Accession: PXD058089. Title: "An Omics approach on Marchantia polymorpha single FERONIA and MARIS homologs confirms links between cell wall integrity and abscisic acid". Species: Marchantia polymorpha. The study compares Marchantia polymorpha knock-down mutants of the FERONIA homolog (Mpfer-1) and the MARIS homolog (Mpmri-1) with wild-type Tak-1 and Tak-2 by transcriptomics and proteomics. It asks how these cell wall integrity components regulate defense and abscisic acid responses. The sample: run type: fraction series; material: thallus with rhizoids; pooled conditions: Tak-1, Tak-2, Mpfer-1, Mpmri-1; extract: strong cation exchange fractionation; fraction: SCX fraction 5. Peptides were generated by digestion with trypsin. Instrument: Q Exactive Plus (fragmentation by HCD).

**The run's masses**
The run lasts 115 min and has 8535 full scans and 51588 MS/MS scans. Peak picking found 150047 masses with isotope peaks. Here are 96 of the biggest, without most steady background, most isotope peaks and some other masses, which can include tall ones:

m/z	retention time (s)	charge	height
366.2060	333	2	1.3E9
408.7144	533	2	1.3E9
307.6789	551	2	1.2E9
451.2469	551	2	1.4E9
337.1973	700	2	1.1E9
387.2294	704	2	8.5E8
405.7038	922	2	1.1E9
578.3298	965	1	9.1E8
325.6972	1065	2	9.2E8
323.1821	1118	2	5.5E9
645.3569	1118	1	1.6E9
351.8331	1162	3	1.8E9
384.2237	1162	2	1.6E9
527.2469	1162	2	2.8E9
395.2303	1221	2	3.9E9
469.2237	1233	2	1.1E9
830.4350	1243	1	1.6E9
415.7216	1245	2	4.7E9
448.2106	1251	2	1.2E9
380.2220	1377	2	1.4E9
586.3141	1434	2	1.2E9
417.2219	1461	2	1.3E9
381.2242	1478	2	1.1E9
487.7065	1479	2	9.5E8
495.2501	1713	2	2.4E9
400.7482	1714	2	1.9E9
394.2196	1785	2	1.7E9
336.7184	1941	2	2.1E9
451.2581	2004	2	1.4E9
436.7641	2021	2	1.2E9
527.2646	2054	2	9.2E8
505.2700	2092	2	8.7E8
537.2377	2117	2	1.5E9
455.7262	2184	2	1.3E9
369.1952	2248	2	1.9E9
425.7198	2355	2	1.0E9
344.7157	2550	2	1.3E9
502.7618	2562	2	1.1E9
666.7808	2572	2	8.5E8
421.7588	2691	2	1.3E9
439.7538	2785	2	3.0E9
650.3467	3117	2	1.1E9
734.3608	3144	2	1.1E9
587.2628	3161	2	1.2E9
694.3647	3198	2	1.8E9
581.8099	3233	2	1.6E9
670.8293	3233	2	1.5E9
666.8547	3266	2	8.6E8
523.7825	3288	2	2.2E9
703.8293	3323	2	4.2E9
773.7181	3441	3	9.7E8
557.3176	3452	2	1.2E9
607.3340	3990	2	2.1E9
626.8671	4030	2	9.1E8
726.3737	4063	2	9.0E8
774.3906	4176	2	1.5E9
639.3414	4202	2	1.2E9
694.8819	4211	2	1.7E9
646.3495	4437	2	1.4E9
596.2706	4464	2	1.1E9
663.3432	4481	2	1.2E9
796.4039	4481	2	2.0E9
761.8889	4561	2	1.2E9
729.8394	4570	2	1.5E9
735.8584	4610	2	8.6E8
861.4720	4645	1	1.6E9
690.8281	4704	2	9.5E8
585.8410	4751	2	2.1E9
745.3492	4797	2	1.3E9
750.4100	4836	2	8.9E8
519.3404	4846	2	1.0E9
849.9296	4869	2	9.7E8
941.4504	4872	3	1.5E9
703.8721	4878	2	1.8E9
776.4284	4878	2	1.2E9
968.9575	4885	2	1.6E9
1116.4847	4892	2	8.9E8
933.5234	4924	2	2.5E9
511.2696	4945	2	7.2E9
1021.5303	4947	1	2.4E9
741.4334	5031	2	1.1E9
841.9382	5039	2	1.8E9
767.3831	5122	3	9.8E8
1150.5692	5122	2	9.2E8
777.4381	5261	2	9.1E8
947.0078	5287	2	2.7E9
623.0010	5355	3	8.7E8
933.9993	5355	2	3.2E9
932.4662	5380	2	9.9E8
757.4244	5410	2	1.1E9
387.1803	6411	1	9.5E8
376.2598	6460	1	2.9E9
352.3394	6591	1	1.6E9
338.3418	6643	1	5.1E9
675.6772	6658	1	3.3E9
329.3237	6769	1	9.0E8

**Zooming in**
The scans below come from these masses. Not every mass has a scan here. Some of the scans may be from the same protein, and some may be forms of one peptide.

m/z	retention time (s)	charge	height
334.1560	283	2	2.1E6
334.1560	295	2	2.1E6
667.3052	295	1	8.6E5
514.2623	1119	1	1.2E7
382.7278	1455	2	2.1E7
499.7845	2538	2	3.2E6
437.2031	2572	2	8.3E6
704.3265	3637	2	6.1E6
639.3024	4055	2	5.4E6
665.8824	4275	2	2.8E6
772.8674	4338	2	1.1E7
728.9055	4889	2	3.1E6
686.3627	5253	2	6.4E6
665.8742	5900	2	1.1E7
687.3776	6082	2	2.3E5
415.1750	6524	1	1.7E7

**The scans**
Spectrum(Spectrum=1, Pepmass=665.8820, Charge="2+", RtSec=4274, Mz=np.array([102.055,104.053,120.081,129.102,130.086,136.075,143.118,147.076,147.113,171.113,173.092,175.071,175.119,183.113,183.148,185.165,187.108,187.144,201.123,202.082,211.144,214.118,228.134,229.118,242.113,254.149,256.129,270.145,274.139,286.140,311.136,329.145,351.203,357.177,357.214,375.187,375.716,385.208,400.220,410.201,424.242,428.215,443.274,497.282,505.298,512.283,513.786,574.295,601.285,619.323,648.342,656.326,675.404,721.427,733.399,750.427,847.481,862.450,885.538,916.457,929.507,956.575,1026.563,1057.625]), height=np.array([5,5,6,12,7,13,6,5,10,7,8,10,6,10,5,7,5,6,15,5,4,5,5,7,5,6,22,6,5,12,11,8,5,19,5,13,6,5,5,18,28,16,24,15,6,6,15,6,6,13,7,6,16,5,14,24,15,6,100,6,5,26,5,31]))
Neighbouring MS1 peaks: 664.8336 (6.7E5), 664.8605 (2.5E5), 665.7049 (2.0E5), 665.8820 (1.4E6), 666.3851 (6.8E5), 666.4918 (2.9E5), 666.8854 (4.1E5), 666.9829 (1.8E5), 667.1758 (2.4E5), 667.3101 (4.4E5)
Sequence: SSVTAPIGLATSVK
Confidence: firm, 99%
Close rivals: n/a
Peak assignments:
129.102 → y1-H2O
130.086 → y1-NH3
143.118 → internal IG-CO
147.076 → a2
147.113 → y1
171.113 → internal IG
173.092 → internal TA
175.071 → b2
183.113 → internal VT-H2O
183.148 → internal PI-CO
187.108 → internal SV
201.123 → internal VT
211.144 → internal PI
256.129 → b3-H2O
270.145 → internal TAP
274.139 → b3
357.177 → b4-H2O
375.187 → b4
428.215 → b5-H2O
443.274 → y9^2
505.298 → y5
675.404 → y7
885.538 → y9
956.575 → y10
1057.625 → y11

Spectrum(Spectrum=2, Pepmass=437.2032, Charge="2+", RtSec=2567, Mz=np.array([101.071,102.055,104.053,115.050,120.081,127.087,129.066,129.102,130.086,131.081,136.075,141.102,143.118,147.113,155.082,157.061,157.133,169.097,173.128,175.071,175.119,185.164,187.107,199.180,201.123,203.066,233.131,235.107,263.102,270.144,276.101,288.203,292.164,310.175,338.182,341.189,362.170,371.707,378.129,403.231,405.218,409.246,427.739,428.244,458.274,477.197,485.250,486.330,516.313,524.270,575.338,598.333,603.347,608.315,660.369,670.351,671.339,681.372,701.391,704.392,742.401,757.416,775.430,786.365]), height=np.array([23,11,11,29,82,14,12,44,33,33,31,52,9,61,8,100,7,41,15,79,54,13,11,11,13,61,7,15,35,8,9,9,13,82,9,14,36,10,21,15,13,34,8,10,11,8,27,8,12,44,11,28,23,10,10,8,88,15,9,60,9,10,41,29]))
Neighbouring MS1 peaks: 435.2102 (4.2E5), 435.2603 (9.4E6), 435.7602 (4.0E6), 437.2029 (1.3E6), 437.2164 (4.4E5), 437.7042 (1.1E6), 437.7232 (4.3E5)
Sequence: SDFDVYK
Confidence: firm, 99%
Close rivals: n/a
Peak assignments:
120.081 → F immonium
129.102 → y1-H2O
130.086 → y1-NH3
136.075 → Y immonium
147.113 → y1
175.071 → a2
203.066 → b2
292.164 → y2-H2O
310.175 → y2
362.170 → internal FDV
378.129 → internal DFD
409.246 → y3
477.197 → internal DFDV
524.270 → y4
671.339 → y5
786.365 → y6

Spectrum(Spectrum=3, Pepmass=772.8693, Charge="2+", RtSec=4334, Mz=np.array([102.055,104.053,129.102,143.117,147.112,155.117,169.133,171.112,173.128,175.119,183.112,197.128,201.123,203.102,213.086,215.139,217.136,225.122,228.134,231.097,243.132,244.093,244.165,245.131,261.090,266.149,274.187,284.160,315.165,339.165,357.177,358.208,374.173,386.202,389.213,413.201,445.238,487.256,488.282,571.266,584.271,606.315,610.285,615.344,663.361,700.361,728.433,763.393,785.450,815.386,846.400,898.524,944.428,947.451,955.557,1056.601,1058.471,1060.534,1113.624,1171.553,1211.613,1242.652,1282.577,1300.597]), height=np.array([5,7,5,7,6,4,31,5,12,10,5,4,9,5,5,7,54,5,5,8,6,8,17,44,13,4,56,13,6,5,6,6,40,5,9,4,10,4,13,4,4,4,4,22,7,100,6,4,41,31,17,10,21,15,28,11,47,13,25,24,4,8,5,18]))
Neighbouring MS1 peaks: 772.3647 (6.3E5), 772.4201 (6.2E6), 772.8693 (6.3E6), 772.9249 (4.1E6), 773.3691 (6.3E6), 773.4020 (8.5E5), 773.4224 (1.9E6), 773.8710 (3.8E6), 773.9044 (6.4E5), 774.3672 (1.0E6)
Sequence: LMELNEDPDVDVR
Confidence: firm, 99%
Close rivals: n/a
Peak assignments:
102.055 → E immonium
104.053 → M immonium
175.119 → y1
213.086 → internal DP
215.139 → internal EL-CO
217.136 → a2
225.122 → internal EL-H2O
228.134 → internal LN
243.132 → internal EL
244.093 → internal NE
245.131 → b2
261.090 → internal ME
274.187 → y2
339.165 → internal ELN-H2O
357.177 → internal ELN
374.173 → b3
389.213 → y3
487.256 → b4
488.282 → y4
584.271 → b5-NH3
700.361 → y6
815.386 → y7
944.428 → y8
1058.471 → y9
1171.553 → y10
1282.577 → y11-H2O
1300.597 → y11

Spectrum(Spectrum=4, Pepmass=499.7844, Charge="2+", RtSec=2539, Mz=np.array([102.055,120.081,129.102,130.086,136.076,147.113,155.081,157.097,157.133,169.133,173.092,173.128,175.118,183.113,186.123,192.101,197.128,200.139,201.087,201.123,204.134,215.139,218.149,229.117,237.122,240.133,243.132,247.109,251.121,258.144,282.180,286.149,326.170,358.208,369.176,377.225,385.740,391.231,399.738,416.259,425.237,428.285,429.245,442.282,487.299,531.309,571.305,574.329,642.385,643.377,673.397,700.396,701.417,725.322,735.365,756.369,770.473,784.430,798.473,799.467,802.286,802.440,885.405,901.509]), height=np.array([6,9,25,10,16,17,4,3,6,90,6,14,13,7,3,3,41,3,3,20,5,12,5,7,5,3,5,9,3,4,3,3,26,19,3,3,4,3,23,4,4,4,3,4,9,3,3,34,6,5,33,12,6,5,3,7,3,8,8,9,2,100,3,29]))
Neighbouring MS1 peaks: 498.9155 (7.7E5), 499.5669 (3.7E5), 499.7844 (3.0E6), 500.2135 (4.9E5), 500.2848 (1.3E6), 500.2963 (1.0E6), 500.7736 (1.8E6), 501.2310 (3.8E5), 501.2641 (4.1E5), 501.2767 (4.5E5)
Sequence: PVEVSALQR
Confidence: firm, 99%
Close rivals: n/a
Peak assignments:
102.055 → E immonium
169.133 → a2
175.118 → y1
197.128 → b2
201.123 → internal VE-CO
229.117 → internal VE
240.133 → internal VSA-H2O
258.144 → internal VSA
286.149 → y2-NH3
326.170 → b3
416.259 → y3
425.237 → b4
487.299 → y4
574.329 → y5
673.397 → y6
784.430 → y7-H2O
802.440 → y7
901.509 → y8

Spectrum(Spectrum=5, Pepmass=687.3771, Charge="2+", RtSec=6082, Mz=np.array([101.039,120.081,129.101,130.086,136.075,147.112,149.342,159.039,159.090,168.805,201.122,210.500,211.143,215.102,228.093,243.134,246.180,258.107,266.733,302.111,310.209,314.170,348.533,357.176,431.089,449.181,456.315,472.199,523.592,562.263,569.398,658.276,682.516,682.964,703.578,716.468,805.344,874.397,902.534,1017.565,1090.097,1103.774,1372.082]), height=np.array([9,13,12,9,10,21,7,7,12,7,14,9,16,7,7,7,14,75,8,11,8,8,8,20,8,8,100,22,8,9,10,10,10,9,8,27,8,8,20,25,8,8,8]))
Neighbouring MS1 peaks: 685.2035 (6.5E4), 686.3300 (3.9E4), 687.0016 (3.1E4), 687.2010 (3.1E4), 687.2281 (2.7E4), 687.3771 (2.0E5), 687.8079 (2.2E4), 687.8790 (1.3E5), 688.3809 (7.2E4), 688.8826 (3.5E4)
Sequence: (+43.01)-DVVDWFIPLVK
Confidence: good, 90%
Close rivals: n/a
Peak assignments:
120.081 → F immonium
129.101 → y1-H2O
130.086 → y1-NH3
147.112 → y1
159.039 → b1
159.090 → W immonium
211.143 → internal IP
215.102 → internal VD
246.180 → y2
258.107 → b2
302.111 → internal DW
310.209 → internal PLV
314.170 → internal VVD
357.176 → b3
449.181 → internal DWF
456.315 → y4
472.199 → b4
562.263 → internal DWFI
569.398 → y5
658.276 → b5
716.468 → y6
805.344 → b6
902.534 → y7
1017.565 → y8

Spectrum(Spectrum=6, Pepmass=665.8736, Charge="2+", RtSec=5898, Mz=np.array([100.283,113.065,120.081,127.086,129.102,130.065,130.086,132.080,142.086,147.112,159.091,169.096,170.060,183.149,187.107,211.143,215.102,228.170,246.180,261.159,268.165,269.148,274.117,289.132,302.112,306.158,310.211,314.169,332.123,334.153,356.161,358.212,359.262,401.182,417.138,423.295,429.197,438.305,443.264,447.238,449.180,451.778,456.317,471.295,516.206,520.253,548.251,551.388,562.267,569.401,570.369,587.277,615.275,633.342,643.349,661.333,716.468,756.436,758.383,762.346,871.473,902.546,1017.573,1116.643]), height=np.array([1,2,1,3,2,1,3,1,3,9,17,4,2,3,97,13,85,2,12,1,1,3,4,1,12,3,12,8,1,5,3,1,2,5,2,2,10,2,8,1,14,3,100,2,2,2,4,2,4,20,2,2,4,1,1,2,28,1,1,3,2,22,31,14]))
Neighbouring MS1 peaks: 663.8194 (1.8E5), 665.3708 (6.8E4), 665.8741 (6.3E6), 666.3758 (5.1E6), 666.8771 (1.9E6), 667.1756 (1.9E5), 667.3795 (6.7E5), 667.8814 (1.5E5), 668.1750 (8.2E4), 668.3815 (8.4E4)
Compared with scan 5, this peptide measures about 43.01 Da lighter. Recurring here: scan 5's y1, y2, y4, y5, y6, y7 and y8. Moved by the same mass: scan 5's b2 to 215.102, b3 to 314.169, b4 to 429.197, b5 to 615.275, b6 to 762.346.
Sequence: DVVDWFIPLVK
Confidence: firm, 99%
Close rivals: n/a
Peak assignments:
120.081 → F immonium
129.102 → y1-H2O
130.086 → y1-NH3
147.112 → y1
159.091 → W immonium
183.149 → internal IP-CO
187.107 → a2
211.143 → internal IP
215.102 → b2
228.170 → y2-H2O
246.180 → y2
261.159 → internal FI
274.117 → internal DW-CO
302.112 → internal DW
306.158 → internal WF-CO
310.211 → internal PLV
314.169 → b3
334.153 → internal WF
358.212 → internal FIP
359.262 → y3
401.182 → internal VDW
423.295 → internal IPLV
429.197 → b4
438.305 → y4-H2O
443.264 → y7-NH3^2
447.238 → internal WFI
449.180 → internal DWF
451.778 → y7^2
456.317 → y4
471.295 → internal FIPL
548.251 → internal VDWF
562.267 → internal DWFI
569.401 → y5
587.277 → a5
615.275 → b5
716.468 → y6
762.346 → b6
902.546 → y7
1017.573 → y8
1116.643 → y9

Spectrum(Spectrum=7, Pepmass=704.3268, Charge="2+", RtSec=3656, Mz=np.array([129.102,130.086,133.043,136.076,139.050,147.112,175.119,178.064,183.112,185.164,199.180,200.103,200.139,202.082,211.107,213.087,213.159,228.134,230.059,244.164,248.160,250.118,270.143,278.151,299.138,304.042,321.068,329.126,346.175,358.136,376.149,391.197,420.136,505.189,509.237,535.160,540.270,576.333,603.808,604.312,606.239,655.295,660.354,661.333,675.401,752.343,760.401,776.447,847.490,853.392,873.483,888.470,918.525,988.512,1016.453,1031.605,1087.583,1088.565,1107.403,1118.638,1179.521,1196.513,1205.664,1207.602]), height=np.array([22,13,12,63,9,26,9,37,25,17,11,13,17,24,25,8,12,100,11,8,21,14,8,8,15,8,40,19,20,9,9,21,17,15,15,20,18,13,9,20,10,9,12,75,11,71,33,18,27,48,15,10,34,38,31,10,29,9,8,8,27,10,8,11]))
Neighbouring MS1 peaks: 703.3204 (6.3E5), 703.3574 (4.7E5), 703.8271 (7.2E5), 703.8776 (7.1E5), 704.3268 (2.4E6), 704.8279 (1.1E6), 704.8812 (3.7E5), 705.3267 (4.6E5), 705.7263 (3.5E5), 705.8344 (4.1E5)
Sequence: C(+57.02)C(+57.02)VDLVGPTQMK
Confidence: firm, 99%
Close rivals: n/a
Peak assignments:
129.102 → y1-H2O
130.086 → y1-NH3
133.043 → a1
147.112 → y1
278.151 → y2
321.068 → b2
420.136 → b3
535.160 → b4
604.312 → y5
661.333 → y6
760.401 → y7
873.483 → y8
988.512 → y9
1087.583 → y10
Another precursor seems to contribute: SNSSLAATVSTLQK, 2+, precursor 703.88. Ions: b2 202.082, b4 376.149, y5 576.333, y6 675.401, y7 776.447, y8 847.490, y9 918.525, y10 1031.605, y11 1118.638, y12 1205.664

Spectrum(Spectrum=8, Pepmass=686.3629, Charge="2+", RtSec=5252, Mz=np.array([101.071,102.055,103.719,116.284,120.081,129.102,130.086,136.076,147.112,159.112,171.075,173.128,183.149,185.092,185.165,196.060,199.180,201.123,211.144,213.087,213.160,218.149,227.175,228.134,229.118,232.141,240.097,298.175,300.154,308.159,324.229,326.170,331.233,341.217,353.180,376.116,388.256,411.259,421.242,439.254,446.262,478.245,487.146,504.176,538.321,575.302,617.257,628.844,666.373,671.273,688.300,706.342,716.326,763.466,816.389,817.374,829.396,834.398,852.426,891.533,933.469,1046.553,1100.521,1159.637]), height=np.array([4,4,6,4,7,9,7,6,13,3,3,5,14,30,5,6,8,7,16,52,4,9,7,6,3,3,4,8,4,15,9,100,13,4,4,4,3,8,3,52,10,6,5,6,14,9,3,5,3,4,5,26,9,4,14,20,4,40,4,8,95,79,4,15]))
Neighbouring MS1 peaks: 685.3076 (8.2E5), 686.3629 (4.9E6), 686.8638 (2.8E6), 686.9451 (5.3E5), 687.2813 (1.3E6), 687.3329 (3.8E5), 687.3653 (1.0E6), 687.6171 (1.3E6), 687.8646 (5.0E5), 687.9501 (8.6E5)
Sequence: DPILVQMEDLAK
Confidence: firm, 99%
Close rivals: n/a
Peak assignments:
101.071 → Q immonium
102.055 → E immonium
129.102 → y1-H2O
130.086 → y1-NH3
147.112 → y1
183.149 → internal PI-CO
185.092 → a2
185.165 → internal LV-CO
199.180 → internal IL-CO
201.123 → y2-NH3
211.144 → internal PI
213.087 → b2
213.160 → internal LV
218.149 → y2
227.175 → internal IL
228.134 → internal VQ
229.118 → internal DL
298.175 → a3
300.154 → internal DLA
308.159 → b3-H2O
324.229 → internal PIL
326.170 → b3
331.233 → y3
341.217 → internal LVQ
376.116 → internal MED
411.259 → a4
421.242 → b4-H2O
439.254 → b4
446.262 → y4
504.176 → internal QMED
538.321 → b5
575.302 → y5
628.844 → y11^2
706.342 → y6
816.389 → y7-H2O
817.374 → y7-NH3
834.398 → y7
933.469 → y8
1046.553 → y9
1159.637 → y10

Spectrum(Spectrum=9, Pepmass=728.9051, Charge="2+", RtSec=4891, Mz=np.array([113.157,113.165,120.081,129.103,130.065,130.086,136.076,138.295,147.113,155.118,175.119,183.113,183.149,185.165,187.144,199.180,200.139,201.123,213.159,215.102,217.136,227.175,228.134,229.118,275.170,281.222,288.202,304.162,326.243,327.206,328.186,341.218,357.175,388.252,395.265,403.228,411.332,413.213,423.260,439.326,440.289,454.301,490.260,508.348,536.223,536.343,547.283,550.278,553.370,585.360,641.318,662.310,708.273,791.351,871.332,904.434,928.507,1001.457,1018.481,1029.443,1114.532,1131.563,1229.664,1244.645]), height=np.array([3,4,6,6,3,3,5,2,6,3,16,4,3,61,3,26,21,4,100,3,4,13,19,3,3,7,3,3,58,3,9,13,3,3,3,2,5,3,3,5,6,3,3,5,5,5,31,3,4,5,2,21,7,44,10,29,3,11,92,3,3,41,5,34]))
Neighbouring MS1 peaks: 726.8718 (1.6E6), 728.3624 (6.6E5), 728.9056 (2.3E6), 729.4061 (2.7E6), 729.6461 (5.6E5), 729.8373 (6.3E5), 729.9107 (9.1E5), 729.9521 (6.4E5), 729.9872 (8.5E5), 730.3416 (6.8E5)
Sequence: LVLINLEDGSVER
Confidence: firm, 99%
Close rivals: n/a
Peak assignments:
175.119 → y1
185.165 → a2
199.180 → internal LI-CO
200.139 → internal IN-CO
201.123 → internal VE-CO
213.159 → b2
227.175 → internal LI
228.134 → internal IN
229.118 → internal VE
304.162 → y2
326.243 → b3
341.218 → internal LIN
357.175 → internal NLE
403.228 → y3
411.332 → a4
439.326 → b4
440.289 → internal VLIN
454.301 → internal LINL
490.260 → y4
536.343 → b5-NH3
547.283 → y5
553.370 → b5
662.310 → y6
791.351 → y7
904.434 → y8
1001.457 → y9-NH3
1018.481 → y9
1114.532 → y10-NH3
1131.563 → y10
1244.645 → y11

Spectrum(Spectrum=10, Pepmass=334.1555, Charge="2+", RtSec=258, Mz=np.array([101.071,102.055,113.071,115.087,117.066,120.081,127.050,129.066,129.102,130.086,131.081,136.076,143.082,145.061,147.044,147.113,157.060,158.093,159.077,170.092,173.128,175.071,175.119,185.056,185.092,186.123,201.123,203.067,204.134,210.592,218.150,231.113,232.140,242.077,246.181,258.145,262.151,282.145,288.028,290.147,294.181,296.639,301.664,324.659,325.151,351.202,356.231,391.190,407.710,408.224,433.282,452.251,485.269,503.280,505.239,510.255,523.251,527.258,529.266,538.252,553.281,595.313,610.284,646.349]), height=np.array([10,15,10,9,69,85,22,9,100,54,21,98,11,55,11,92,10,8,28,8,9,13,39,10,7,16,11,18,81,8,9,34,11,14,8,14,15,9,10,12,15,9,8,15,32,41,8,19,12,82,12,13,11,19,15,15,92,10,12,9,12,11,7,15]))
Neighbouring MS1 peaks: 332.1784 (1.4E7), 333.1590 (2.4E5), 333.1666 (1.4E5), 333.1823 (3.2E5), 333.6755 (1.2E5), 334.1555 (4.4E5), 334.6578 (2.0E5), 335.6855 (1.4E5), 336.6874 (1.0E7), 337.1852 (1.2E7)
Sequence: GSDGFGK
Confidence: firm, 99%
Close rivals: n/a
Peak assignments:
117.066 → a2
120.081 → F immonium
127.050 → b2-H2O
129.102 → y1-H2O
130.086 → y1-NH3
145.061 → b2
147.113 → y1
175.071 → internal SD-CO
185.056 → internal SD-H2O
186.123 → y2-H2O
203.067 → internal SD
204.134 → y2
242.077 → b3-H2O
296.639 → y6-H2O^2
325.151 → p-H2O^2
351.202 → y3
408.224 → y4
505.239 → y5-H2O
523.251 → y5
610.284 → y6

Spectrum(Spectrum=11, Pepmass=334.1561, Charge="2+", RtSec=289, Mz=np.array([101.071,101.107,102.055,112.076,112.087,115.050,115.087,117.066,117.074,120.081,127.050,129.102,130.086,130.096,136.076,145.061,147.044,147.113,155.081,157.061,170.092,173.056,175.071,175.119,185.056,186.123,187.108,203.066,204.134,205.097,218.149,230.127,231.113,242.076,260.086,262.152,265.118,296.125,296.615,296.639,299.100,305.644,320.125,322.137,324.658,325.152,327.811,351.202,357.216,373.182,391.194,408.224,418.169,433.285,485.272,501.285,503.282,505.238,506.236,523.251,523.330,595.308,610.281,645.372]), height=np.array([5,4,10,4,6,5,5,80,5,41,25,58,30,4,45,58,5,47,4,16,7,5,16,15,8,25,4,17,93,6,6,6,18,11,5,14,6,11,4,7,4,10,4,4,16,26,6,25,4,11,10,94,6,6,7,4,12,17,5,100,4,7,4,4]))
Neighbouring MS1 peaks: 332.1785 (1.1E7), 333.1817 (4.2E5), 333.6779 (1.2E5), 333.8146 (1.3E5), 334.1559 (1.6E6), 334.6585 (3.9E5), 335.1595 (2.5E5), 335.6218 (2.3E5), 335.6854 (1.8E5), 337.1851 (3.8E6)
Same precursor as scan 10. The peaks in common include that scan's b2, y1, y2, y3, y4, y5 and y6.
Sequence: GSDGFGK
Confidence: firm, 99%
Close rivals: n/a
Peak assignments:
101.107 → K immonium
117.066 → a2
120.081 → F immonium
127.050 → b2-H2O
129.102 → y1-H2O
130.086 → y1-NH3
145.061 → b2
147.113 → y1
173.056 → internal DG
175.071 → internal SD-CO
185.056 → internal SD-H2O
186.123 → y2-H2O
187.108 → y2-NH3
203.066 → internal SD
204.134 → y2
205.097 → internal GF
242.076 → b3-H2O
260.086 → b3
296.639 → y6-H2O^2
299.100 → b4-H2O
305.644 → y6^2
320.125 → internal DGF
325.152 → p-H2O^2
351.202 → y3
391.194 → y4-NH3
408.224 → y4
505.238 → y5-H2O
523.251 → y5
610.281 → y6

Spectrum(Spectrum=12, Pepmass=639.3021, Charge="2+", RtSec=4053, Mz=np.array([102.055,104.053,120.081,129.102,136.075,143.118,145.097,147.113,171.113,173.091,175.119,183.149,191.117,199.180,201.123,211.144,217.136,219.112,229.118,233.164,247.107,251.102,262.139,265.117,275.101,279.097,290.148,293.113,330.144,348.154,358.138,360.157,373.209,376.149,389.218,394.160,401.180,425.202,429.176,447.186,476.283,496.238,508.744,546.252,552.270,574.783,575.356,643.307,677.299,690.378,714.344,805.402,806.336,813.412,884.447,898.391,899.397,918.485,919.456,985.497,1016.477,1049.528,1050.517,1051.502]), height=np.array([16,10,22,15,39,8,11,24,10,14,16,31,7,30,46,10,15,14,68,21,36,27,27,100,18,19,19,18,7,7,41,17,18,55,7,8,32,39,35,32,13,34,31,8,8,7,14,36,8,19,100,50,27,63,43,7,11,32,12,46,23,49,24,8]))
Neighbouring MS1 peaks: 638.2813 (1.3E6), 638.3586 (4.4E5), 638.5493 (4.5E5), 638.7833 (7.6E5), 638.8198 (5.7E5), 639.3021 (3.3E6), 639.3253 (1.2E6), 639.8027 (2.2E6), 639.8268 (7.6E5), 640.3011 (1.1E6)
Sequence: EYTAVAFAYDK
Confidence: good, 90%
Close rivals: n/a
Peak assignments:
102.055 → a1
120.081 → F immonium
129.102 → y1-H2O
136.075 → Y immonium
143.118 → internal AV-CO
145.097 → internal TA-CO
147.113 → y1
171.113 → internal AV
173.091 → internal TA
191.117 → internal AF-CO
219.112 → internal AF
251.102 → internal YD-CO
262.139 → y2
265.117 → a2
275.101 → b2-H2O
279.097 → internal YD
290.148 → internal AFA
293.113 → b2
376.149 → b3-H2O
389.218 → internal AVAF
394.160 → b3
425.202 → y3
447.186 → b4-H2O
496.238 → y4
546.252 → b5-H2O
574.783 → y10^2
643.307 → y5
714.344 → y6
813.412 → y7
884.447 → y8
985.497 → y9
1016.477 → b9

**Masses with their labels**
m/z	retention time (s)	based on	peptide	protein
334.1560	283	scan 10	GSDGFGK	Peptidase S9 prolyl oligopeptidase catalytic domain-containing protein (A0AAF6BDS2)
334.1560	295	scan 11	GSDGFGK	Peptidase S9 prolyl oligopeptidase catalytic domain-containing protein (A0AAF6BDS2)
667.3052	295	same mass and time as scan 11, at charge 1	GSDGFGK	Peptidase S9 prolyl oligopeptidase catalytic domain-containing protein (A0AAF6BDS2)
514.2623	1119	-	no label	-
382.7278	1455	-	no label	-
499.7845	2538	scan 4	PVEVSALQR	Phthiocerol/phthiodiolone dimycocerosyl transferase C-terminal domain-containing protein (A0A176VBS7)
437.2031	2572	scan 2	SDFDVYK	Peptidase S9 prolyl oligopeptidase catalytic domain-containing protein (A0AAF6BDS2)
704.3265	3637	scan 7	C(+57.02)C(+57.02)VDLVGPTQMK	Peptidase S9 prolyl oligopeptidase catalytic domain-containing protein (A0AAF6BDS2)
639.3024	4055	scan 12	EYTAVAFAYDK	Peptidase S9 prolyl oligopeptidase catalytic domain-containing protein (A0AAF6BDS2)
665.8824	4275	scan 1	SSVTAPIGLATSVK	Fatty acid 2-hydroxylase (A0AAF6BGB1)
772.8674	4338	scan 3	LMELNEDPDVDVR	Phosphatase PP2A regulatory subunit A/Splicing factor 3B subunit 1-like HEAT repeat domain-containing protein (A0A176WKD2)
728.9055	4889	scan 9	LVLINLEDGSVER	Peptidase S9 prolyl oligopeptidase catalytic domain-containing protein (A0AAF6BDS2)
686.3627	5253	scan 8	DPILVQMEDLAK	Phthiocerol/phthiodiolone dimycocerosyl transferase C-terminal domain-containing protein (A0A176VBS7)
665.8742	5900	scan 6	DVVDWFIPLVK	Phosphatase PP2A regulatory subunit A/Splicing factor 3B subunit 1-like HEAT repeat domain-containing protein (A0A176WKD2)
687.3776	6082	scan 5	(+43.01)-DVVDWFIPLVK	Phosphatase PP2A regulatory subunit A/Splicing factor 3B subunit 1-like HEAT repeat domain-containing protein (A0A176WKD2)
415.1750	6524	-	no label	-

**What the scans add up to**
- Scans 2, 7, 9, 10, 11 and 12: 5 peptides of Peptidase S9 prolyl oligopeptidase catalytic domain-containing protein (Mp_5g01370, A0AAF6BDS2). These scans cover residues 150-156, 247-259, 288-298, 443-449 and 510-521 of its 655 residues.
- Scans 3, 5 and 6: 2 peptides of Phosphatase PP2A regulatory subunit A/Splicing factor 3B subunit 1-like HEAT repeat domain-containing protein (AXG93_4019s1070, A0A176WKD2). These scans cover residues 119-129 and 655-667 of its 683 residues.
- Scans 4 and 8: 2 peptides of Phthiocerol/phthiodiolone dimycocerosyl transferase C-terminal domain-containing protein (AXG93_436s1350, A0A176VBS7). These scans cover residues 75-83 and 455-466 of its 562 residues.